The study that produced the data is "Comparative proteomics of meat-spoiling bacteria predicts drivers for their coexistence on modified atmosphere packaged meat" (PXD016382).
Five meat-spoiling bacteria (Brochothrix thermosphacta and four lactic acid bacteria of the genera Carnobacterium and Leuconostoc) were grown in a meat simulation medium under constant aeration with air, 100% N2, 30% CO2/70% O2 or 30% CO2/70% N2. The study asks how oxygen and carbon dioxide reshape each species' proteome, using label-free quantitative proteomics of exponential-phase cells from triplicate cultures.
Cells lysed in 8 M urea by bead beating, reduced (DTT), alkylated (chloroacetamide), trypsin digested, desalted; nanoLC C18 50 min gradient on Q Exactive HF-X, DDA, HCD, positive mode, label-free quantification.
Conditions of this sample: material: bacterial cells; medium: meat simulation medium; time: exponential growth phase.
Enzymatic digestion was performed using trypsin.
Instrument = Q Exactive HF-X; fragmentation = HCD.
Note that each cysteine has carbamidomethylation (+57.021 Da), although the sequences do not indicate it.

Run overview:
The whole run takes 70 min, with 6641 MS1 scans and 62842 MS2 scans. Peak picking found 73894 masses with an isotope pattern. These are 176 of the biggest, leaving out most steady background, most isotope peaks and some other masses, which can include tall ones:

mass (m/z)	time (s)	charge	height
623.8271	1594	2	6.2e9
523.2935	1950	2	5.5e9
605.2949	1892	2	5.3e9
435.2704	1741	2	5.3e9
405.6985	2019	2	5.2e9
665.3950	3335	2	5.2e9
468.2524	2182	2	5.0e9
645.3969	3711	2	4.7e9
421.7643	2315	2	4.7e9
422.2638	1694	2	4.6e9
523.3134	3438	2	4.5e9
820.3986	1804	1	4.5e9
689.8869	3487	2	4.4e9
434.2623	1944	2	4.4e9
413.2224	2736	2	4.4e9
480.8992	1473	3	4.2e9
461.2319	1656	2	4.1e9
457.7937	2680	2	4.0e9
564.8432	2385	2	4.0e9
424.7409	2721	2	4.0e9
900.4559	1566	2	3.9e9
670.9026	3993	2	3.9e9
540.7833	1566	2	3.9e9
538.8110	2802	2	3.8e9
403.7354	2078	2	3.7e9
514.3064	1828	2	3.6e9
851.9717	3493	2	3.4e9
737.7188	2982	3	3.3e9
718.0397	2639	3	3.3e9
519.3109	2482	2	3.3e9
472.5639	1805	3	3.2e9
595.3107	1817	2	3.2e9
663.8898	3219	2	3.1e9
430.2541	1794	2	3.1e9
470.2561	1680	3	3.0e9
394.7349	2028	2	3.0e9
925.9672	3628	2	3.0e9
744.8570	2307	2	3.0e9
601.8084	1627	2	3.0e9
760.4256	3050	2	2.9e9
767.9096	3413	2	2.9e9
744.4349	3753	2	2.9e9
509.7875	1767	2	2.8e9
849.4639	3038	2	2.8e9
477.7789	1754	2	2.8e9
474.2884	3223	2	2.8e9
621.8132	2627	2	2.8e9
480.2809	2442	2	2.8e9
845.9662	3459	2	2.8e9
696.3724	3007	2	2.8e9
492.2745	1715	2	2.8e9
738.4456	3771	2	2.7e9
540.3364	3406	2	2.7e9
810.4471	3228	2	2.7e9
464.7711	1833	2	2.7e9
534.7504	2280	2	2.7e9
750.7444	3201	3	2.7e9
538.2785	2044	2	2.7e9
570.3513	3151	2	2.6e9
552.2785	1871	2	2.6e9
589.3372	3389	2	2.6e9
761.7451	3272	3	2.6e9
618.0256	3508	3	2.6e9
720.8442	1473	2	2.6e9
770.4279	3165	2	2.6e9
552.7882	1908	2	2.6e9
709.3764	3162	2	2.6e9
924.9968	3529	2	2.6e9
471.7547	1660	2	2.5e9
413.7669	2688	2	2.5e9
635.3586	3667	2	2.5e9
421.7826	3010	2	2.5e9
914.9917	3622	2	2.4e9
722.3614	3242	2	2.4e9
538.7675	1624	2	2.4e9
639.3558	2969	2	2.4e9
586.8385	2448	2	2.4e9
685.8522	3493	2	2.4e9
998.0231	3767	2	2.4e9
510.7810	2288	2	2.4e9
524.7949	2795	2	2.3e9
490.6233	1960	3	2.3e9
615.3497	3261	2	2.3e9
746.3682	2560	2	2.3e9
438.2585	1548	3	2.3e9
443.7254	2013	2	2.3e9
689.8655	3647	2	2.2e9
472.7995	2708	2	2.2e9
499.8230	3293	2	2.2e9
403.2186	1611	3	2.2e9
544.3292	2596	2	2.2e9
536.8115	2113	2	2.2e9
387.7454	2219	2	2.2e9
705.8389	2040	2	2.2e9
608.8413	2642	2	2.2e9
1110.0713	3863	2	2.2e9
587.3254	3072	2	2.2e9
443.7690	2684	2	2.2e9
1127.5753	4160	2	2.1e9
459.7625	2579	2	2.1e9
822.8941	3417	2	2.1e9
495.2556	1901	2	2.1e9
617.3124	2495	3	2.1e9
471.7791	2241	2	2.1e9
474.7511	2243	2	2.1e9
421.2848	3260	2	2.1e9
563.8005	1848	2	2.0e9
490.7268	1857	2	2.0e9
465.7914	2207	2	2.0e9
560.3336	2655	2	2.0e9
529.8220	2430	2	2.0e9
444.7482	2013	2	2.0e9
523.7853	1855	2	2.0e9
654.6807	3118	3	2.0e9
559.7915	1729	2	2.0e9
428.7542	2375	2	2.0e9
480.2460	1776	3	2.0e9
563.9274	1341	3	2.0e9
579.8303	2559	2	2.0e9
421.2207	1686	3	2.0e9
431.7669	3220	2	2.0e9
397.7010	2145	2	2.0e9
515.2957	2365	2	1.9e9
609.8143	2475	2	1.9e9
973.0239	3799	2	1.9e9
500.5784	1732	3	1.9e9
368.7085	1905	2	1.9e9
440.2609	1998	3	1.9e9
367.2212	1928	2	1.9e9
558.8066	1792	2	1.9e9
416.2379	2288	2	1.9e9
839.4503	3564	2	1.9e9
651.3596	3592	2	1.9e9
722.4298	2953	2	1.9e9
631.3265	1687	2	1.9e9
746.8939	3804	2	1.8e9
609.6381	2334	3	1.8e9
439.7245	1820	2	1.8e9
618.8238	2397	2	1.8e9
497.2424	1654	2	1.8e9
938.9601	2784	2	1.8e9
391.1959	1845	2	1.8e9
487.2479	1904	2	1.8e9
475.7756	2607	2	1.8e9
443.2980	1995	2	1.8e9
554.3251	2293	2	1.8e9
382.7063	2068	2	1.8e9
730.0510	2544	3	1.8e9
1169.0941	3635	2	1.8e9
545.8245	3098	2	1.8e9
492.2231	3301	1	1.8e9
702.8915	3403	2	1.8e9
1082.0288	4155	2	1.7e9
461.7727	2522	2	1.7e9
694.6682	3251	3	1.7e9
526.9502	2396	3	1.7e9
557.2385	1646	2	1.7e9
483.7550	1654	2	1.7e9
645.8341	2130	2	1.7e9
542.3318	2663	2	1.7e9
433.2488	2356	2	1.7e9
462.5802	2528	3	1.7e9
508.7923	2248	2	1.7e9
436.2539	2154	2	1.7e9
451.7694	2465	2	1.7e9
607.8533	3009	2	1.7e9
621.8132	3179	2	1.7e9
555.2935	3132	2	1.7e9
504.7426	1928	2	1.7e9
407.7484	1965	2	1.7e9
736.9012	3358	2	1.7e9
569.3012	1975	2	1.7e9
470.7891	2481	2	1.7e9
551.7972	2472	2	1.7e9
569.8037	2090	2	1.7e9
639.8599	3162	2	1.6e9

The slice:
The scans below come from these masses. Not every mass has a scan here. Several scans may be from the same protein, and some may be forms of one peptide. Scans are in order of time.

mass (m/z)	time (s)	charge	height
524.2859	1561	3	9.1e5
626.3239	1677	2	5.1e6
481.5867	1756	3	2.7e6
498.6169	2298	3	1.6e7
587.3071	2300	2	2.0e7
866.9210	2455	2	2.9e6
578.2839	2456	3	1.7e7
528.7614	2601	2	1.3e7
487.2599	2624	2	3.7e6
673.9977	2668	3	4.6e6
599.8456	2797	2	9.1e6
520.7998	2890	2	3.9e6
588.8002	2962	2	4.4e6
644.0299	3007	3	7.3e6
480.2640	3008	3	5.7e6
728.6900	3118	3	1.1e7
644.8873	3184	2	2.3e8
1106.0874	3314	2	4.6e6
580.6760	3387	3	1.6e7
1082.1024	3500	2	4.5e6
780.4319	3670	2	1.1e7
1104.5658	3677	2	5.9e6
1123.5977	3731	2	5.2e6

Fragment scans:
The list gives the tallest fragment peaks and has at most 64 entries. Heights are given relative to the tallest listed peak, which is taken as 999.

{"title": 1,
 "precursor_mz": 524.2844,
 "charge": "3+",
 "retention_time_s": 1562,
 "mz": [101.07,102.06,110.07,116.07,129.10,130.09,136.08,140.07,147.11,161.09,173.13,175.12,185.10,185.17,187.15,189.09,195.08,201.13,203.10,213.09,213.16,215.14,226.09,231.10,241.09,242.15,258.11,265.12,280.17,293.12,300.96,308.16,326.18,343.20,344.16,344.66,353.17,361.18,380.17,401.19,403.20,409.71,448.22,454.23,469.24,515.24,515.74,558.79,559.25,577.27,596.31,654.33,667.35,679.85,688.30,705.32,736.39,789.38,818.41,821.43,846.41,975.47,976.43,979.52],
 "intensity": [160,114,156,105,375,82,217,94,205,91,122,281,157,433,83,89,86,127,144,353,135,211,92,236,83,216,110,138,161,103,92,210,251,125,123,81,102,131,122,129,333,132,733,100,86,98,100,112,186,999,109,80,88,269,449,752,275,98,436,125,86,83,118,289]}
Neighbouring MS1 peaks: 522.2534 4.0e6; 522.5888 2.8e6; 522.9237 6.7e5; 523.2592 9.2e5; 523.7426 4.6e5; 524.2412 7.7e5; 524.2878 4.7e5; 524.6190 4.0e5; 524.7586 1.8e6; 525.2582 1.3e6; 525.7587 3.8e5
Peak labels: 147.11 y1, 979.52 y8, 558.79 y9++, 679.85 y11++, 736.39 y12++, 213.16 b2, 129.10 y1-H2O, 130.09 y1-NH3, 185.17 a2, 101.07 imm Q, 102.06 imm E, 110.07 imm H, 136.08 imm Y
Proposed sequence: VLNQHPYVSEEKK (90%)
From: LacI family DNA-binding transcriptional regulator (RAK27_12600, A0AAW9K0U7)
Looks chimeric with: ETLQESADR (2+), giving 175.12 y1, 231.10 b2, 361.18 y3, 448.22 y4, 577.27 y5, 705.32 y6, 818.41 y7

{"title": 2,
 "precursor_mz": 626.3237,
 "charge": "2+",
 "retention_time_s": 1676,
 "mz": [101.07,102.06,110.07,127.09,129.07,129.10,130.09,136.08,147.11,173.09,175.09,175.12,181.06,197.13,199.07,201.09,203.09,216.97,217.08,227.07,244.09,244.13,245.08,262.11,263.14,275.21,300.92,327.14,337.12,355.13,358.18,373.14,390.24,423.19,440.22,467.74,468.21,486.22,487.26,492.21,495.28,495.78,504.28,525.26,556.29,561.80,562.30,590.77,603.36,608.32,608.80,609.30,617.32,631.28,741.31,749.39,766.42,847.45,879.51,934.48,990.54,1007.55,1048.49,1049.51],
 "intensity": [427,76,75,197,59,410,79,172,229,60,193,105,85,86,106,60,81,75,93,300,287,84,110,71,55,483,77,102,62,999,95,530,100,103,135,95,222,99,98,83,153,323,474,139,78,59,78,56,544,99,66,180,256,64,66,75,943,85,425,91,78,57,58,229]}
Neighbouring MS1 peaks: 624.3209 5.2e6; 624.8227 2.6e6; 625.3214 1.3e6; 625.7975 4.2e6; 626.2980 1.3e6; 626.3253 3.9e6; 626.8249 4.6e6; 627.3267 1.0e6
Peak labels: 147.11 y1, 275.21 y2, 390.24 y3, 504.28 y4, 603.36 y5, 766.42 y6, 879.51 y7, 561.80 y9++, 245.08 b2, 373.14 b3, 129.10 y1-H2O, 130.09 y1-NH3, 487.26 y4-NH3, 749.39 y6-NH3, 990.54 y8-NH3, 495.28 y8-H2O++, 495.78 y8-NH3++, 227.07 b2-H2O, 355.13 b3-H2O, 468.21 b4-H2O, 631.28 b5-H2O, 102.06 a1, 217.08 a2, 617.32 precursor-H2O++, 244.09 internal-DQ, 244.13 internal-DK, 263.14 internal-YV, 358.18 internal-NDK, 492.21 internal-YVND, 101.07 imm Q, 136.08 imm Y, 562.30 y9++ isotope
Proposed sequence: EDQLYVNDKK (99%)
From: Signal peptidase I (lepB, A0AAW9KBJ4)

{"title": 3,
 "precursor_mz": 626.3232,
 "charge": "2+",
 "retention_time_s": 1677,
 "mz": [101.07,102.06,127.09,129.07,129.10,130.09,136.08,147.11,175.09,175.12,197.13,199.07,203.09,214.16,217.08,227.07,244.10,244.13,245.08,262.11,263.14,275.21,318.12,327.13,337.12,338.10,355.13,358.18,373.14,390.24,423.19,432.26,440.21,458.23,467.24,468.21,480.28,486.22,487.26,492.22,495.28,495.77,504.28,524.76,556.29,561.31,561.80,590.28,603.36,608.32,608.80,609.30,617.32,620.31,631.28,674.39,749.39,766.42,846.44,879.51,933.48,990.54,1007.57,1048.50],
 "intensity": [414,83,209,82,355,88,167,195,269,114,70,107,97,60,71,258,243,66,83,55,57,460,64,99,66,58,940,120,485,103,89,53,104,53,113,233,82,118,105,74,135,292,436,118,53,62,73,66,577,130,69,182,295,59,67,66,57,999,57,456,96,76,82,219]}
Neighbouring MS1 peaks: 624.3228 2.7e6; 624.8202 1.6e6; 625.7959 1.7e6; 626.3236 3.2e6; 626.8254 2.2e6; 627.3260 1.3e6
The same precursor as scan 2 and at about the same time. The peaks in common include that scan's y1, y2, y3, y4, y5, y6, y7 and y9++.
Peak labels: 147.11 y1, 275.21 y2, 390.24 y3, 504.28 y4, 603.36 y5, 766.42 y6, 879.51 y7, 1007.57 y8, 561.80 y9++, 245.08 b2, 373.14 b3, 486.22 b4, 129.10 y1-H2O, 130.09 y1-NH3, 487.26 y4-NH3, 749.39 y6-NH3, 990.54 y8-NH3, 495.28 y8-H2O++, 495.77 y8-NH3++, 227.07 b2-H2O, 355.13 b3-H2O, 468.21 b4-H2O, 631.28 b5-H2O, 102.06 a1, 217.08 a2, 458.23 a4, 617.32 precursor-H2O++, 244.10 internal-DQ, 244.13 internal-DK, 263.14 internal-YV, 358.18 internal-NDK, 492.22 internal-YVND, 101.07 imm Q, 136.08 imm Y
Proposed sequence: EDQLYVNDKK (99%)
From: Signal peptidase I (lepB, A0AAW9KBJ4)
Looks chimeric with: AMDSGDIEKER (2+), giving 175.12 y1, 203.09 b2, 318.12 b3, 432.26 y3, 561.31 y4, 674.39 y5, 846.44 y7, 933.48 y8, 1048.50 y9

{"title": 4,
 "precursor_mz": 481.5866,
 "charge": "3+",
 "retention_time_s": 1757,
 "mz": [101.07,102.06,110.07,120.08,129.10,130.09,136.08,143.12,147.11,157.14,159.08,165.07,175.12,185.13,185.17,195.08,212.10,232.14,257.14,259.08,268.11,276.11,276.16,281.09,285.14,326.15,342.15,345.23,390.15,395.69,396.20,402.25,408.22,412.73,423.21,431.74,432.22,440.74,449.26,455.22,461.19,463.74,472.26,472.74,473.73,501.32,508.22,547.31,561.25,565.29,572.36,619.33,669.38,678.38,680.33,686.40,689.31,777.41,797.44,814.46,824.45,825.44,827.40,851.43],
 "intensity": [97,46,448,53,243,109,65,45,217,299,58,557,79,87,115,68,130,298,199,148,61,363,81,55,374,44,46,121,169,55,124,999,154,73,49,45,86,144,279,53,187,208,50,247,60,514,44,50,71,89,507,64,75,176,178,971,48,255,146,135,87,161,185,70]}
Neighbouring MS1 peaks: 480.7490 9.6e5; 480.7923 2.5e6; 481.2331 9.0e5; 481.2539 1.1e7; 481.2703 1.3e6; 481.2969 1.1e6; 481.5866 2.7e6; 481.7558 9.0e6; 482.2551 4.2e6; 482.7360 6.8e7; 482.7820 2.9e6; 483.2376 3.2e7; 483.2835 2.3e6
Peak labels: 147.11 y1, 276.16 y2, 851.43 y7, 130.09 y1-NH3, 185.17 a2, 110.07 imm H, 136.08 imm Y
Proposed sequence: VLNQHPYVSEEK (25%)
From: LacI family DNA-binding transcriptional regulator (RAK27_12600, A0AAW9K0U7), if the peptide is right

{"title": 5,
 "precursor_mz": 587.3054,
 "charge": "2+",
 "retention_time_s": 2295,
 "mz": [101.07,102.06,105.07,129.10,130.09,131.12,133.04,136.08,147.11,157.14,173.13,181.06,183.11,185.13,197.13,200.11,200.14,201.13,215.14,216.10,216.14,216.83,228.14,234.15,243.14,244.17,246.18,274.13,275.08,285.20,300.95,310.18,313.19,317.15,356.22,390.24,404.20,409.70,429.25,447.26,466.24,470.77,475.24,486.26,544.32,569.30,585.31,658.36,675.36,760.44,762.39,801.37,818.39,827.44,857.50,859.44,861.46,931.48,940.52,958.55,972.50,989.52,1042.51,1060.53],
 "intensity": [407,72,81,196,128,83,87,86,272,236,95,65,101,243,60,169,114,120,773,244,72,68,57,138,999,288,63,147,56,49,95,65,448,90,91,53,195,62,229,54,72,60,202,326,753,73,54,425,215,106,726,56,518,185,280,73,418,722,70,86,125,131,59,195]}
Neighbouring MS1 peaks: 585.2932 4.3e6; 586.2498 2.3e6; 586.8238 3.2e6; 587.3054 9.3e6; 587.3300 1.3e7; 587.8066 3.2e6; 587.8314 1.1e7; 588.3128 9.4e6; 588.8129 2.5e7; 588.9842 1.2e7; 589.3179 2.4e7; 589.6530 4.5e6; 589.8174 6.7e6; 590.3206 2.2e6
Peak labels: 147.11 y1, 246.18 y2, 390.24 y4, 447.26 y5, 544.32 y6, 658.36 y7, 818.39 y8, 409.70 y8++, 931.48 y9, 466.24 y9++, 243.14 b2, 356.22 b3, 129.10 y1-H2O, 130.09 y1-NH3, 429.25 y5-H2O, 801.37 y8-NH3, 1042.51 y10-H2O, 215.14 a2, 274.13 internal-LC, 275.08 internal-CN, 102.06 imm E, 133.04 imm C(cam)
Proposed sequence: LELCNPGGSVK (90%)
From: Cysteine synthase family protein (RAK27_14280, A0AAW9K1U9)
Looks chimeric with: LAQVSSLACPK (2+), giving 185.13 b2, 244.17 y2, 313.19 b3, 404.20 y3, 475.24 y4, 675.36 y6, 762.39 y7, 861.46 y8, 989.52 y9

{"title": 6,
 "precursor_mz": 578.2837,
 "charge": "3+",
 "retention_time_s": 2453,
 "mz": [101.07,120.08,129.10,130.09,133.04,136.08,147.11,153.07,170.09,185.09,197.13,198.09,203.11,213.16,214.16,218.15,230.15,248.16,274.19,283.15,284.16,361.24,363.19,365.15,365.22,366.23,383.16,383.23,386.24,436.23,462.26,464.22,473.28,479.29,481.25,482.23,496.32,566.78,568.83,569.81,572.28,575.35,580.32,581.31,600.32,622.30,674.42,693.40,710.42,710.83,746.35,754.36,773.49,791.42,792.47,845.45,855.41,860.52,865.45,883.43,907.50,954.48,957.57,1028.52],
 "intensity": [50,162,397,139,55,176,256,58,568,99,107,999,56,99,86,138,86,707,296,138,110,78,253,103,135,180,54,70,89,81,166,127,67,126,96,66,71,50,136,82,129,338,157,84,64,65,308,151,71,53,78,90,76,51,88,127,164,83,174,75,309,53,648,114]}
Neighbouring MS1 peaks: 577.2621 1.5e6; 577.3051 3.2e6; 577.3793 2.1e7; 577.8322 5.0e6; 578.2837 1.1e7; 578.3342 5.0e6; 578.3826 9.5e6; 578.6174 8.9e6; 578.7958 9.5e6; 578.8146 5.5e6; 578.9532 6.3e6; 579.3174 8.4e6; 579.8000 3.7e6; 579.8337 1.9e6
Peak labels: 147.11 y1, 218.15 y2, 386.24 y4, 473.28 y5, 566.78 y10++, 710.83 y12++, 746.35 y13++, 129.10 y1-H2O, 130.09 y1-NH3, 622.30 y11-NH3++, 101.07 a1, 214.16 a2, 572.28 precursor-H2O+++, 133.04 imm C(cam), 136.08 imm Y
Proposed sequence: QLACQYMDHLSPAAK (90%)
From: Shikimate dehydrogenase (NADP(+)) (aroE, A0AAW9JZ82)

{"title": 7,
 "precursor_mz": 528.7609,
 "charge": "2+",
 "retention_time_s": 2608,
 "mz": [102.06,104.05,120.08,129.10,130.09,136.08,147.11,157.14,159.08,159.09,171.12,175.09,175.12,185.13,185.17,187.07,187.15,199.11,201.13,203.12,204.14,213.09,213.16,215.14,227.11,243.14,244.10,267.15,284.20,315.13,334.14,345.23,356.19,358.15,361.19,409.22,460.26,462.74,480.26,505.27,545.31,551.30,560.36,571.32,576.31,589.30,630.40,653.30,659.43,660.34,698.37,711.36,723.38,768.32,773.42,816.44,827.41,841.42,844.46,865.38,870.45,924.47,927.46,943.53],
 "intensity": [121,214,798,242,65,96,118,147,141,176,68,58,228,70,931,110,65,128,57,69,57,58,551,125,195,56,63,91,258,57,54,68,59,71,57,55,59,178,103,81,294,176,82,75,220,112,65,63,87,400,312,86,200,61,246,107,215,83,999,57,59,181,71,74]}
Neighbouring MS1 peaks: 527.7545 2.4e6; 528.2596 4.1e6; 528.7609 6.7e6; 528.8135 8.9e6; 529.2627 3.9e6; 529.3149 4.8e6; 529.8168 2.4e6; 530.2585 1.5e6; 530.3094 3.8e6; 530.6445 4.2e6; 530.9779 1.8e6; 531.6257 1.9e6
Peak labels: 147.11 y1, 505.27 y5, 576.31 y6, 723.38 y7, 870.45 y8, 187.07 b2, 334.14 b3, 653.30 b6, 129.10 y1-H2O, 130.09 y1-NH3, 159.08 a2, 120.08 imm F
Proposed sequence: DAFFATAADK (95%)
From: Shikimate dehydrogenase (NADP(+)) (aroE, A0AAW9JZ82)
Looks chimeric with: LVALDAEVAR (2+), giving 175.12 y1, 213.16 b2, 284.20 b3, 345.23 y3, 545.31 y5, 660.34 y6, 773.42 y7, 844.46 y8

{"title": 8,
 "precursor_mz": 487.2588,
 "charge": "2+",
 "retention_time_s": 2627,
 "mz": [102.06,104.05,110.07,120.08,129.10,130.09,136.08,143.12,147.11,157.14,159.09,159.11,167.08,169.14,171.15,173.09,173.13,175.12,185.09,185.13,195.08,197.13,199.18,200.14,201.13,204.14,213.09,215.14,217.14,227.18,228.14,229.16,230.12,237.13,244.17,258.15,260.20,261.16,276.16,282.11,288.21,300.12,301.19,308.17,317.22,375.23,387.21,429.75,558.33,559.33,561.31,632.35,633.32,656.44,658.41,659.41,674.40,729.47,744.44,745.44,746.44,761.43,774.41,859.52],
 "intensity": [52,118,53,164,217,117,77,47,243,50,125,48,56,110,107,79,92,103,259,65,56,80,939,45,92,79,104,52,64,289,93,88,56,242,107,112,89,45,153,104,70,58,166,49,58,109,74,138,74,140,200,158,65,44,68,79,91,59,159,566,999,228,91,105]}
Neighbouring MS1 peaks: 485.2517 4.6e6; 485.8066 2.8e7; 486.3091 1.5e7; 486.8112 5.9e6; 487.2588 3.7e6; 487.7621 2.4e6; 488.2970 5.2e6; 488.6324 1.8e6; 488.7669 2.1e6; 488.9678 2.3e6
Peak labels: 147.11 y1, 276.16 y2, 375.23 y3, 561.31 y4, 674.40 y5, 761.43 y6, 429.75 y7++, 213.09 b2, 300.12 b3, 129.10 y1-H2O, 130.09 y1-NH3, 258.15 y2-H2O, 195.08 b2-H2O, 282.11 b3-H2O, 185.09 a2, 387.21 internal-SIW, 102.06 imm E, 159.09 imm W
Proposed sequence: DPSIWVEK (99%)
From: DUF5808 domain-containing protein (RAK27_05885, A0AAW9JXG0)

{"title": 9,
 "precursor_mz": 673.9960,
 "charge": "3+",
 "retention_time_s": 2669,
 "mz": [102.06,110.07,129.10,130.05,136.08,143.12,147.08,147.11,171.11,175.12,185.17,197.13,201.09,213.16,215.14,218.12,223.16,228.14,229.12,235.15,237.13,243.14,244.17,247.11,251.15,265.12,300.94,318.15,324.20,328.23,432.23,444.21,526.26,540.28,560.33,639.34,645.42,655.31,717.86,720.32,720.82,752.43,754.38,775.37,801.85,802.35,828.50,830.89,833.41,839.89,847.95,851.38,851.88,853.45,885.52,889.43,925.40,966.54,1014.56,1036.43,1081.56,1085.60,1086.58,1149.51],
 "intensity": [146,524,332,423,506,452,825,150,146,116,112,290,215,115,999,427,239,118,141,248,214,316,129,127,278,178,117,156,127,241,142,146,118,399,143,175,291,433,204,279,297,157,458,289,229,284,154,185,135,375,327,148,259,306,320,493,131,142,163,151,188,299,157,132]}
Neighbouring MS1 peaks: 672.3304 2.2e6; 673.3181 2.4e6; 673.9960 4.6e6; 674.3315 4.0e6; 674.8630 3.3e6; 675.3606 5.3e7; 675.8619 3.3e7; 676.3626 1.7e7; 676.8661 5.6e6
Peak labels: 175.12 y1, 540.28 y4, 655.31 y5, 754.38 y6, 853.45 y7, 966.54 y8, 1081.56 y9, 717.86 y12++, 775.37 y13++, 839.89 y14++, 889.43 y15++, 243.14 b2, 802.35 b7, 830.89 y14-H2O++, 324.20 b3-H2O, 1036.43 b9-H2O, 1149.51 b10-H2O, 102.06 a1, 215.14 a2, 185.17 internal-IV-CO, 213.16 internal-IV, 229.12 internal-VE, 237.13 internal-TY-CO, 247.11 internal-TY-H2O, 265.12 internal-TY, 110.07 imm H, 136.08 imm Y
Proposed sequence: EIVEDESHDIVVDTTYR (99%)
From: DUF5808 domain-containing protein (RAK27_05885, A0AAW9JXG0)

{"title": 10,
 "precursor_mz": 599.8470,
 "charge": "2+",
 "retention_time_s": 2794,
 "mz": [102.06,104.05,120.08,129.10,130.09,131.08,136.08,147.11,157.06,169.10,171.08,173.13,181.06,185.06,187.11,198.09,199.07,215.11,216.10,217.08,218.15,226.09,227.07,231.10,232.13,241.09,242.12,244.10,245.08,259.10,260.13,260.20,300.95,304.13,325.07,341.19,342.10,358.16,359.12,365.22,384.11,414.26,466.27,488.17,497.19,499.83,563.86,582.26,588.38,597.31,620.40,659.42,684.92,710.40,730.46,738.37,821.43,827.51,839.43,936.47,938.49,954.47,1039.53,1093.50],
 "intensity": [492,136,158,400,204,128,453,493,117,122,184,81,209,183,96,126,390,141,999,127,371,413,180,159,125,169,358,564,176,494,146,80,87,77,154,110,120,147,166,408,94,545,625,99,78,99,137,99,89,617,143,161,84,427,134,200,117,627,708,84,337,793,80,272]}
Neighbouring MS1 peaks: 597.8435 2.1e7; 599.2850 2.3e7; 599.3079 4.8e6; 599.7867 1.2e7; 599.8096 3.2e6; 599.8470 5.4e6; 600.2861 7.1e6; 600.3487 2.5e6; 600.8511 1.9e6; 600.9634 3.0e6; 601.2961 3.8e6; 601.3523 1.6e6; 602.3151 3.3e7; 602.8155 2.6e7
Peak labels: 147.11 y1, 260.20 y2, 588.38 y5, 659.42 y6, 730.46 y7, 827.51 y8, 414.26 y8++, 259.10 b2, 129.10 y1-H2O, 130.09 y1-NH3, 241.09 b2-H2O, 102.06 a1, 231.10 a2
Proposed sequence: EELPAAIQSIK (99%)
From: Shikimate dehydrogenase (NADP(+)) (aroE, A0AAW9JZ82)

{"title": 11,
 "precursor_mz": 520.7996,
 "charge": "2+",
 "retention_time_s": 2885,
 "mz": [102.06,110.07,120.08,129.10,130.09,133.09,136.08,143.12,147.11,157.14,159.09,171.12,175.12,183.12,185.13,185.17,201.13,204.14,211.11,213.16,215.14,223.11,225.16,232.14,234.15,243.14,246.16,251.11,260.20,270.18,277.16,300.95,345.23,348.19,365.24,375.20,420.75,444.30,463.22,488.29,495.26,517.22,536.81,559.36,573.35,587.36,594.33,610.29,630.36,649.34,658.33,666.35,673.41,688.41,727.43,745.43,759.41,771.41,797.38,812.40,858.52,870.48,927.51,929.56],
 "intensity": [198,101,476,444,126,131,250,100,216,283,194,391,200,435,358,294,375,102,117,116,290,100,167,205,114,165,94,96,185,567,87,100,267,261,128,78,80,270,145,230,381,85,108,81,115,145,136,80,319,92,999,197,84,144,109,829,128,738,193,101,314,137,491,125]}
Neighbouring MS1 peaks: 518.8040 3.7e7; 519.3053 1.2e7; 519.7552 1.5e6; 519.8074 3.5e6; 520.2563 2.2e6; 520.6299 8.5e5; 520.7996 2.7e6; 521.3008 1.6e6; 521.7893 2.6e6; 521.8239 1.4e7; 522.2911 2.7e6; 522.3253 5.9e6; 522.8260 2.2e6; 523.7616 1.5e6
Peak labels: 147.11 y1, 234.15 y2, 348.19 y3, 495.26 y4, 658.33 y5, 771.41 y6, 870.48 y7, 927.51 y8, 171.12 b2, 270.18 b3, 129.10 y1-H2O, 130.09 y1-NH3, 143.12 a2, 120.08 imm F, 136.08 imm Y
Proposed sequence: LGVIYFNSK (99%)
From: DUF5808 domain-containing protein (RAK27_05885, A0AAW9JXG0)

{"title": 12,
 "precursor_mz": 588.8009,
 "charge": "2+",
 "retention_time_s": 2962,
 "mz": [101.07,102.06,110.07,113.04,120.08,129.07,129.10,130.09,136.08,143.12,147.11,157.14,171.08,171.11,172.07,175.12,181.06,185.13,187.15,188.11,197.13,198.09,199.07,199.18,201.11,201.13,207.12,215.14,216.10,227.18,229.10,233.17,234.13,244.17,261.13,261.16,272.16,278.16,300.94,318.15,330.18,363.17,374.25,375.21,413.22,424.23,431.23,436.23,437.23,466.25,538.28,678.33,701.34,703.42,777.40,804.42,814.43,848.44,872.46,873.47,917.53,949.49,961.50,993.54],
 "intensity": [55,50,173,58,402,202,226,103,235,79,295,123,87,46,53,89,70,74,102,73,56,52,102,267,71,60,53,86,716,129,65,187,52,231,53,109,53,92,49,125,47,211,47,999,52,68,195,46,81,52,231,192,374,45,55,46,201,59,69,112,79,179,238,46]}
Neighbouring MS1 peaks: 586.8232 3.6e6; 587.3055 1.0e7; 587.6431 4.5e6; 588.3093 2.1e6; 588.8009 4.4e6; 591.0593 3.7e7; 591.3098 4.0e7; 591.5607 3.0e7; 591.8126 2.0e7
Peak labels: 147.11 y1, 278.16 y2, 375.21 y3, 538.28 y4, 701.34 y5, 814.43 y6, 961.50 y7, 216.10 b2, 363.17 b3, 129.10 y1-H2O, 130.09 y1-NH3, 261.13 y2-NH3, 198.09 b2-H2O, 199.07 b2-NH3, 188.11 a2, 233.17 internal-FI-CO, 261.16 internal-FI, 120.08 imm F, 136.08 imm Y
Proposed sequence: TNFIYYPMK (99%)
From: Signal peptidase I (lepB, A0AAW9KBJ4)

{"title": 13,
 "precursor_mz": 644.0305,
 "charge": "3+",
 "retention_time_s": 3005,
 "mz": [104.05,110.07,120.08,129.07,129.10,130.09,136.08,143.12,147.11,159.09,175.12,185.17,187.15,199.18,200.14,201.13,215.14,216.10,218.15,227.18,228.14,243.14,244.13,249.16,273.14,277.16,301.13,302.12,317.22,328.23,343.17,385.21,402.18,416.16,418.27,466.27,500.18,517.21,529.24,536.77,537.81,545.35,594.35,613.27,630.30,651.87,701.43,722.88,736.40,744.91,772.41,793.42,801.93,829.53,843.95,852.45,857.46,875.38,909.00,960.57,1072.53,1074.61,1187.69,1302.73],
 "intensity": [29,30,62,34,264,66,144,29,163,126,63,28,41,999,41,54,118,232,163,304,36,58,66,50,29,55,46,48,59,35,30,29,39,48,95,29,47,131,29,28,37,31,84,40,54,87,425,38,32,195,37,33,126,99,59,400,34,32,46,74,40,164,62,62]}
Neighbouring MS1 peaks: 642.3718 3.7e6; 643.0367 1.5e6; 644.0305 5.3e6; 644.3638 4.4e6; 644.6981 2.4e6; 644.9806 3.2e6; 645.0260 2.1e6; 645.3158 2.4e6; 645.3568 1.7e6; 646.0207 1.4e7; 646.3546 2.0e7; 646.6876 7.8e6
Peak labels: 147.11 y1, 218.15 y2, 317.22 y3, 418.27 y4, 701.43 y7, 829.53 y8, 960.57 y9, 1074.61 y10, 537.81 y10++, 1187.69 y11, 594.35 y11++, 1302.73 y12, 651.87 y12++, 744.91 y13++, 801.93 y14++, 852.45 y15++, 909.00 y16++, 227.18 b2, 328.23 b3, 129.10 y1-H2O, 130.09 y1-NH3, 200.14 y2-H2O, 201.13 y2-NH3, 736.40 y13-NH3++, 793.42 y14-NH3++, 843.95 y15-NH3++, 199.18 a2, 187.15 internal-IT-CO, 215.14 internal-IT, 216.10 internal-TN, 228.14 internal-IN, 273.14 internal-NW-CO, 301.13 internal-NW, 302.12 internal-WD, 343.17 internal-DIN, 385.21 internal-PSVT, 402.18 internal-TNW, 416.16 internal-NWD, 517.21 internal-TNWD, 104.05 imm M, 159.09 imm W
Proposed sequence: IITNWDINMKPSVTVAK (99%)
From: DUF5808 domain-containing protein (RAK27_05885, A0AAW9JXG0)

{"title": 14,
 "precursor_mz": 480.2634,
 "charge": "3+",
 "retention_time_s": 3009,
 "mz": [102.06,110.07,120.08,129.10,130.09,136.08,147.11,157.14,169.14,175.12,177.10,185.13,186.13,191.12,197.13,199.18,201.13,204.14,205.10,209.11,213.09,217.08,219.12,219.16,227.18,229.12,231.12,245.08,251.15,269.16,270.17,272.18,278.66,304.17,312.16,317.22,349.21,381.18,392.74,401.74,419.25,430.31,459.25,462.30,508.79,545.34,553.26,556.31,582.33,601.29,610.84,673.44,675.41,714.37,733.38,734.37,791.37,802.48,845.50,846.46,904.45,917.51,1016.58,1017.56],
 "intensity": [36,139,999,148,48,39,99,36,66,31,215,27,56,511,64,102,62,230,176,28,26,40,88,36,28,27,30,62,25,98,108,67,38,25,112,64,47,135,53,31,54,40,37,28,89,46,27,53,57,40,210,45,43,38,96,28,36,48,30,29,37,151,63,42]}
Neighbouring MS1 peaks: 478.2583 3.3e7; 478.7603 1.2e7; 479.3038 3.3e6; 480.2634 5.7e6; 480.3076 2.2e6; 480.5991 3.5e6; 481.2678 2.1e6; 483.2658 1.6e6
Peak labels: 147.11 y1, 204.14 y2, 317.22 y3, 430.31 y4, 545.34 y5, 673.44 y6, 802.48 y7, 401.74 y7++, 917.51 y8, 459.25 y8++, 1016.58 y9, 508.79 y9++, 610.84 y11++, 219.12 b2, 129.10 y1-H2O, 130.09 y1-NH3, 186.13 y2-H2O, 392.74 y7-H2O++, 191.12 a2, 177.10 internal-FG-CO, 199.18 internal-II-CO, 201.13 internal-DI-CO, 205.10 internal-FG, 217.08 internal-DE-CO, 227.18 internal-II, 229.12 internal-DI, 245.08 internal-DE, 304.17 internal-GFV, 102.06 imm E, 120.08 imm F
Proposed sequence: AFGFVDEKDIIGK (99%)
From: Signal peptidase I (lepB, A0AAW9KBJ4)

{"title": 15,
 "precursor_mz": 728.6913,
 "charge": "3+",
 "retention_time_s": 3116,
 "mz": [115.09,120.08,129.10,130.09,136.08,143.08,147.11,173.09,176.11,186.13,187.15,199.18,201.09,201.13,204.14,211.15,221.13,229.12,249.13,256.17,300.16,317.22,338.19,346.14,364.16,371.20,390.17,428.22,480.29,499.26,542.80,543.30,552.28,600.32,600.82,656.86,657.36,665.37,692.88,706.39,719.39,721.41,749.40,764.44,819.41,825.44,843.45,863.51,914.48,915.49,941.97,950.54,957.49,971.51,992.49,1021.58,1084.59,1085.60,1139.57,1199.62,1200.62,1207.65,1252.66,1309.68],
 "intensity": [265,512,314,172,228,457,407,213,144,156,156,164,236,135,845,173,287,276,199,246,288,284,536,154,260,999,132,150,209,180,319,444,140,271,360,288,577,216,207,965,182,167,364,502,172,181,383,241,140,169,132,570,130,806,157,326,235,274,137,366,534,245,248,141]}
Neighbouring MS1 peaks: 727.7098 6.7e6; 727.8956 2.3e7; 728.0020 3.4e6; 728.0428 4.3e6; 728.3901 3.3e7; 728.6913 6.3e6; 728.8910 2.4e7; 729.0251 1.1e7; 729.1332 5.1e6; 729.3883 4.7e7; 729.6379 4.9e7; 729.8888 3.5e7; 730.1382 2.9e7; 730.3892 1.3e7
Peak labels: 1309.68 y11, 941.97 y16++, 992.49 y17++, 201.09 b2, 173.09 a2
Proposed sequence: AETGCDIQLHDLADEDLLR (60%)
From: Shikimate dehydrogenase (NADP(+)) (aroE, A0AAW9JZ82), if the peptide is right

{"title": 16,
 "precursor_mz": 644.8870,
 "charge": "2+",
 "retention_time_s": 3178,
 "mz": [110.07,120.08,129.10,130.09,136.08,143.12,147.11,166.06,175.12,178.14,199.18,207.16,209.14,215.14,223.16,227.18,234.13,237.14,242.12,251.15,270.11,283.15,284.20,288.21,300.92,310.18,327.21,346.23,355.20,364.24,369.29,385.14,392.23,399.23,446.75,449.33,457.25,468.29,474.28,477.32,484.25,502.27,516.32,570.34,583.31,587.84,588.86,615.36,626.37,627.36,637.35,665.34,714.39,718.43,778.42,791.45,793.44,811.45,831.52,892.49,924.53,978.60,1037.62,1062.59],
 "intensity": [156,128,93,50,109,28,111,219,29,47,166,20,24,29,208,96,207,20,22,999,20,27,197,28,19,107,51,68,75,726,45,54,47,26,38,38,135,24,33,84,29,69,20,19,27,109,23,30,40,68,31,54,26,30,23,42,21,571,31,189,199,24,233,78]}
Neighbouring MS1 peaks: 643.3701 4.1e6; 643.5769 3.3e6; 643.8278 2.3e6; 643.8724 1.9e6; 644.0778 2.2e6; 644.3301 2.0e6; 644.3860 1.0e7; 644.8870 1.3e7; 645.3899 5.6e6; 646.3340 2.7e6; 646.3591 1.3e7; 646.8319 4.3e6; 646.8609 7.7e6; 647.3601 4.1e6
Peak labels: 147.11 y1, 310.18 y2, 457.25 y3, 570.34 y4, 627.36 y5, 714.39 y6, 811.45 y7, 924.53 y8, 1037.62 y9, 587.84 y10++, 251.15 b2, 364.24 b3, 477.32 b4, 718.43 b7, 831.52 b8, 978.60 b9, 129.10 y1-H2O, 130.09 y1-NH3, 793.44 y7-H2O, 346.23 b3-H2O, 223.16 a2, 449.33 a4, 199.18 internal-LI-CO, 227.18 internal-LI, 242.12 internal-PSG, 355.20 internal-IPSG, 502.27 internal-PSGIF, 665.34 internal-PSGIFY, 110.07 imm H, 120.08 imm F, 136.08 imm Y
Proposed sequence: LHLIPSGIFYK isolated at M+1 (90%)
From: Adenylosuccinate synthetase (purA, A0AAW9K7M9)

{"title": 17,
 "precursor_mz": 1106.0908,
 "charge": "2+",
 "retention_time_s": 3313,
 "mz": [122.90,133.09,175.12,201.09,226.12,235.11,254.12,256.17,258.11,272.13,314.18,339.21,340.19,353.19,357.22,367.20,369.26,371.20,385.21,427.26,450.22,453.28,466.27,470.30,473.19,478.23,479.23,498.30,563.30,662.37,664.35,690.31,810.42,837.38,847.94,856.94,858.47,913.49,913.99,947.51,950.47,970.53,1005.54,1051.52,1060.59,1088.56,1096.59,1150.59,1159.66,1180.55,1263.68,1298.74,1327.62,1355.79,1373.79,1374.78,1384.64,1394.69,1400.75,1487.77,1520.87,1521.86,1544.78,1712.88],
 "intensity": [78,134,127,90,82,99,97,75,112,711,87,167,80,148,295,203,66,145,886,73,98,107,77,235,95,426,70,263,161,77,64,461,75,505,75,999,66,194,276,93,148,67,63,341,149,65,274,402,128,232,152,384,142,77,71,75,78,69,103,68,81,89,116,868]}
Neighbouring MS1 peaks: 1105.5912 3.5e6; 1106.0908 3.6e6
Peak labels: 175.12 y1, 478.23 y4, 690.31 y6, 837.38 y7, 950.47 y8, 1051.52 y9, 1150.59 y10, 1263.68 y11, 1400.75 y12, 1487.77 y13, 1544.78 y14, 1712.88 y16, 856.94 y16++, 913.49 y17++, 1005.54 y19++, 201.09 b2, 272.13 b3, 385.21 b4, 498.30 b5, 947.51 b10, 1060.59 b11, 1159.66 b12, 1373.79 b14, 1520.87 b15, 847.94 y16-H2O++, 254.12 b3-H2O, 367.20 b4-H2O, 1355.79 b14-H2O, 357.22 a4, 470.30 a5, 1096.59 precursor-H2O++, 226.12 internal-PAG, 256.17 internal-AAL, 339.21 internal-LPAG, 369.26 internal-AALL, 450.22 internal-PAGSH, 563.30 internal-PAGSHI, 913.99 y17++ isotope, 1521.86 b15 isotope
Proposed sequence: EAALLPAGSHIVTIFPDSSER isolated at M+1 (99%)
From: Cysteine synthase family protein (RAK27_14280, A0AAW9K1U9)

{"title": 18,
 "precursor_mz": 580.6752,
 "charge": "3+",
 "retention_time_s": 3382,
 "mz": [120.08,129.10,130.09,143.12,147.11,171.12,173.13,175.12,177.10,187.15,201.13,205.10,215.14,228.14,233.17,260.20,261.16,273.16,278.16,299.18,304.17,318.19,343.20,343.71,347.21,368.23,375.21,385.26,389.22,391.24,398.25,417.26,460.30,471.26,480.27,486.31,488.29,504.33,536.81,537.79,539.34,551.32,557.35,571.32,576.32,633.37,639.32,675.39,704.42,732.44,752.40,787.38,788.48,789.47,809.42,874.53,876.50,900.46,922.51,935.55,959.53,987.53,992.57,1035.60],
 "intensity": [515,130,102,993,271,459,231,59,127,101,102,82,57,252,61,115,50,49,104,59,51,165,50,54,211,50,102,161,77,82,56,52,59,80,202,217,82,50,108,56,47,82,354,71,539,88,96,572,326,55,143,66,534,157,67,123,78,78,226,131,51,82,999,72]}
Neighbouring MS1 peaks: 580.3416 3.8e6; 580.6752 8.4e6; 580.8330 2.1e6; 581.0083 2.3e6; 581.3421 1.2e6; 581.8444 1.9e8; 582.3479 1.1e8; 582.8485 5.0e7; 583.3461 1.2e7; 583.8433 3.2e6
Peak labels: 175.12 y1, 385.26 y3, 486.31 y4, 557.35 y5, 704.42 y6, 874.53 y8, 215.14 b2, 639.32 b6, 752.40 b7, 922.51 b9, 1035.60 b10, 368.23 y3-NH3, 539.34 y5-H2O, 343.71 y6-H2O++, 187.15 a2, 318.19 internal-GLF, 120.08 imm F
Proposed sequence: ITGHTELIGLFATPIR isolated at M+1 (99%)
From: Shikimate dehydrogenase (NADP(+)) (aroE, A0AAW9JZ82)

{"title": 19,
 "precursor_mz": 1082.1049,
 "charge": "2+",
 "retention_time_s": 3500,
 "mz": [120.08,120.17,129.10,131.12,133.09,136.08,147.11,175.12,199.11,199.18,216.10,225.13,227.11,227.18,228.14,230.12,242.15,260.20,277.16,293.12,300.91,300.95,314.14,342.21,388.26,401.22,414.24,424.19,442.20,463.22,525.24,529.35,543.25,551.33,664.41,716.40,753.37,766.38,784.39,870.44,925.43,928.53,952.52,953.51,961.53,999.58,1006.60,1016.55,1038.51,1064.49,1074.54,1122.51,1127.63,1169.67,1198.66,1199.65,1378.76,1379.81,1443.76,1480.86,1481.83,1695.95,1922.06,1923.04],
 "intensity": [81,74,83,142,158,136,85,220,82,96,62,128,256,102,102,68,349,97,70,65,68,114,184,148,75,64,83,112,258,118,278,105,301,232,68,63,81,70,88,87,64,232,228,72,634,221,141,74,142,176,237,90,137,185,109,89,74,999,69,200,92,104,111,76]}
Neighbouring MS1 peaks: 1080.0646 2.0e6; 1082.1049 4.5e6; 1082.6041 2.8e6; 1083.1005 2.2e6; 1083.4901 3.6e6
Peak labels: 147.11 y1, 260.20 y2, 388.26 y3, 551.33 y4, 664.41 y5, 1006.60 y8, 1169.67 y9, 1379.81 y11, 1480.86 y12, 1695.95 y14, 1922.06 y16, 961.53 y16++, 242.15 b2, 784.39 b7, 129.10 y1-H2O, 952.52 y16-H2O++, 1016.55 y17-H2O++, 225.13 b2-NH3, 766.38 b7-H2O, 199.11 internal-TP, 199.18 internal-LI-CO, 216.10 internal-SQ, 227.11 internal-PE, 227.18 internal-LI, 230.12 internal-QT, 277.16 internal-IY, 314.14 internal-PES, 442.20 internal-QPES, 543.25 internal-PESQT, 716.40 internal-PIYTQL, 136.08 imm Y
Proposed sequence: IQPESQTPIYTQLIYQIK (99%)
From: GntR family transcriptional regulator (RAK27_05890, A0AAW9K368)

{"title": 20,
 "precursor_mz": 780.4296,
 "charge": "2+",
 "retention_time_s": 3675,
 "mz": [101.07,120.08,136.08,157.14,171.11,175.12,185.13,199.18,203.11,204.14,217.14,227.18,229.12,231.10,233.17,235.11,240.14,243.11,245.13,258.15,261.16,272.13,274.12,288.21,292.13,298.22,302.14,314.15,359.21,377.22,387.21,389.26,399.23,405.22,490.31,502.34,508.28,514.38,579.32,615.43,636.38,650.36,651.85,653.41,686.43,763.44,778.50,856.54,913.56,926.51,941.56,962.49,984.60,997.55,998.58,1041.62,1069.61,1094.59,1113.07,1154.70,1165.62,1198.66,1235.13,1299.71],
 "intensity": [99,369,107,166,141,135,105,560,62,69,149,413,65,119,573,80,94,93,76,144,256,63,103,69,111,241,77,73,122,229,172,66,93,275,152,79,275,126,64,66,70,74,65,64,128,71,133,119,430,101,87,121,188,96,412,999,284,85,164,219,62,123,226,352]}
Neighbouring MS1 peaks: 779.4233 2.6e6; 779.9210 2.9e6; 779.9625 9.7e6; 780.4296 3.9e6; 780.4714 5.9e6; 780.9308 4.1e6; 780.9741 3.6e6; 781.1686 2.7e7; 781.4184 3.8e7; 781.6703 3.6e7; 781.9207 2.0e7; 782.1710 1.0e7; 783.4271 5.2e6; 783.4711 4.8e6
Peak labels: 204.14 y2, 579.32 y5, 650.36 y6, 763.44 y7, 926.51 y8, 997.55 y9, 171.11 b2, 399.23 b4, 120.08 imm F, 136.08 imm Y
Proposed sequence: LGLDYAYLAFEVGK isolated at M+1 (90%)
From: Shikimate dehydrogenase (NADP(+)) (aroE, A0AAW9JZ82)

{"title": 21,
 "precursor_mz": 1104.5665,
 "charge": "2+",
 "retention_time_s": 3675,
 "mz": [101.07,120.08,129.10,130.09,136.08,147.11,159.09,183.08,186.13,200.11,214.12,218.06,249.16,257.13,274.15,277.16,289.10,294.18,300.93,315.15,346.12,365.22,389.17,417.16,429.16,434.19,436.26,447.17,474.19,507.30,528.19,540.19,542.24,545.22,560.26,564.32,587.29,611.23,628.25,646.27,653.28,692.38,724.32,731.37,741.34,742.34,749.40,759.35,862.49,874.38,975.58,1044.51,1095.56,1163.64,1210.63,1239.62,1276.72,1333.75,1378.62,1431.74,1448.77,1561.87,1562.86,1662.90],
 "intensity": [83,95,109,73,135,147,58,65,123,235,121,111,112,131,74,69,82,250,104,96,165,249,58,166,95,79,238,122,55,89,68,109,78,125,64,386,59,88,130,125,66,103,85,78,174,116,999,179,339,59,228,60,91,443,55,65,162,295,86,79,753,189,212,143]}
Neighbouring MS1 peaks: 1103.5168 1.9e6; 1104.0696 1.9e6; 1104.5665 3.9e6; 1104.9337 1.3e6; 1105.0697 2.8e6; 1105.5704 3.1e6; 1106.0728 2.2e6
Peak labels: 147.11 y1, 294.18 y2, 365.22 y3, 436.26 y4, 507.30 y5, 564.32 y6, 692.38 y7, 749.40 y8, 1562.86 y16, 200.11 b2, 257.13 b3, 417.16 b4, 545.22 b5, 646.27 b6, 759.35 b7, 129.10 y1-H2O, 130.09 y1-NH3, 277.16 y2-NH3, 183.08 b2-NH3, 528.19 b5-NH3, 741.34 b7-H2O, 742.34 b7-NH3, 389.17 a4, 1095.56 precursor-H2O++, 214.12 internal-AAA, 218.06 internal-GC, 289.10 internal-CQ, 346.12 internal-QGC, 447.17 internal-GCQT, 474.19 internal-QGCQ, 101.07 imm Q, 120.08 imm F
Proposed sequence: AQGCQTLNGLGM[+15.9949]LVGQGAAAFK (98%)
From: Shikimate dehydrogenase (NADP(+)) (aroE, A0AAW9JZ82)

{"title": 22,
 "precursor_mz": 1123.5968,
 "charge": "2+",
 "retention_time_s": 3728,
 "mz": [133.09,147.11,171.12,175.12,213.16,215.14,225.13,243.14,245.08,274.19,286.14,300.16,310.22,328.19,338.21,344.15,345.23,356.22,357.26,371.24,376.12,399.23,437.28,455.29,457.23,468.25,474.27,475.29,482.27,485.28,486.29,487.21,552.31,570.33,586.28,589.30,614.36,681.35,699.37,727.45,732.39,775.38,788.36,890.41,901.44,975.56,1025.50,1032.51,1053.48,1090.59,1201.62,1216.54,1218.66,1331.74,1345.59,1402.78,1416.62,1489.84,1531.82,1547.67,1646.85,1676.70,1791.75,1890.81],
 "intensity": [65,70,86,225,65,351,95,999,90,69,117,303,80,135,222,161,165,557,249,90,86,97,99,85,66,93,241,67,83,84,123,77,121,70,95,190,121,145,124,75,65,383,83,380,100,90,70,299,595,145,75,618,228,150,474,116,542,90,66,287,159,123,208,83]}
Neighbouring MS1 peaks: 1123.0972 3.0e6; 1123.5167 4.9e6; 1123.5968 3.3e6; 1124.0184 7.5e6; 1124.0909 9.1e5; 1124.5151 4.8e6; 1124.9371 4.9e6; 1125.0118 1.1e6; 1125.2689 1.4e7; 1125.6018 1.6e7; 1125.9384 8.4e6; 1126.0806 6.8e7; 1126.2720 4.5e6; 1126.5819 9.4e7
Peak labels: none made
Proposed sequence: unidentified

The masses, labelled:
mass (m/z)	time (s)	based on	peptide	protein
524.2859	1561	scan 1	VLNQHPYVSEEKK	LacI family DNA-binding transcriptional regulator (A0AAW9K0U7)
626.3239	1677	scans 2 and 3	EDQLYVNDKK	lepB
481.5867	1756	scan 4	VLNQHPYVSEEK (only a guess)	LacI family DNA-binding transcriptional regulator (A0AAW9K0U7), if the peptide is right
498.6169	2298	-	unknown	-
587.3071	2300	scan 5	LELCNPGGSVK	Cysteine synthase family protein (A0AAW9K1U9)
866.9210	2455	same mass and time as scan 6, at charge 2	QLACQYMDHLSPAAK	aroE
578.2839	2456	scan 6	QLACQYMDHLSPAAK	aroE
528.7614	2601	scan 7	DAFFATAADK	aroE
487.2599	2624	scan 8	DPSIWVEK	DUF5808 domain-containing protein (A0AAW9JXG0)
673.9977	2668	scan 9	EIVEDESHDIVVDTTYR	DUF5808 domain-containing protein (A0AAW9JXG0)
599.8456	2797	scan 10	EELPAAIQSIK	aroE
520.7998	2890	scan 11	LGVIYFNSK	DUF5808 domain-containing protein (A0AAW9JXG0)
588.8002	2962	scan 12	TNFIYYPMK	lepB
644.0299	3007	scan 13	IITNWDINMKPSVTVAK	DUF5808 domain-containing protein (A0AAW9JXG0)
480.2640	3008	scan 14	AFGFVDEKDIIGK	lepB
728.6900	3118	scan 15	AETGCDIQLHDLADEDLLR (uncertain)	aroE, if the peptide is right
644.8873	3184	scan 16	LHLIPSGIFYK isolated at M+1	purA
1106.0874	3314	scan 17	EAALLPAGSHIVTIFPDSSER isolated at M+1	Cysteine synthase family protein (A0AAW9K1U9)
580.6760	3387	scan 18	ITGHTELIGLFATPIR isolated at M+1	aroE
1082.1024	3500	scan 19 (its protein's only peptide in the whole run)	IQPESQTPIYTQLIYQIK	GntR family transcriptional regulator (A0AAW9K368) (rests on one peptide)
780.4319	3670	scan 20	LGLDYAYLAFEVGK isolated at M+1	aroE
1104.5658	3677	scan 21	AQGCQTLNGLGM[+15.9949]LVGQGAAAFK	aroE
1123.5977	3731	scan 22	unknown	-

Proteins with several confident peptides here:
- Scans 2, 3, 12 and 14: 3 peptides of Signal peptidase I (lepB, A0AAW9KBJ4). These scans cover residues 92-101 and 154-175 of its 181 residues.
- Scans 5 and 17: 2 peptides of Cysteine synthase family protein (RAK27_14280, A0AAW9K1U9). These scans cover residues 33-43 and 275-295 of its 303 residues.
- Scans 6, 7, 10, 18, 20 and 21: 6 peptides of Shikimate dehydrogenase (NADP(+)) (aroE, A0AAW9JZ82). These scans cover residues 5-20, 35-59, 74-88, 160-169 and 249-270 of its 287 residues. Scan 15 may belong here too.
- Scans 8, 9, 11 and 13: 4 peptides of DUF5808 domain-containing protein (RAK27_05885, A0AAW9JXG0). These scans cover residues 120-136, 173-189 and 326-342 of its 376 residues.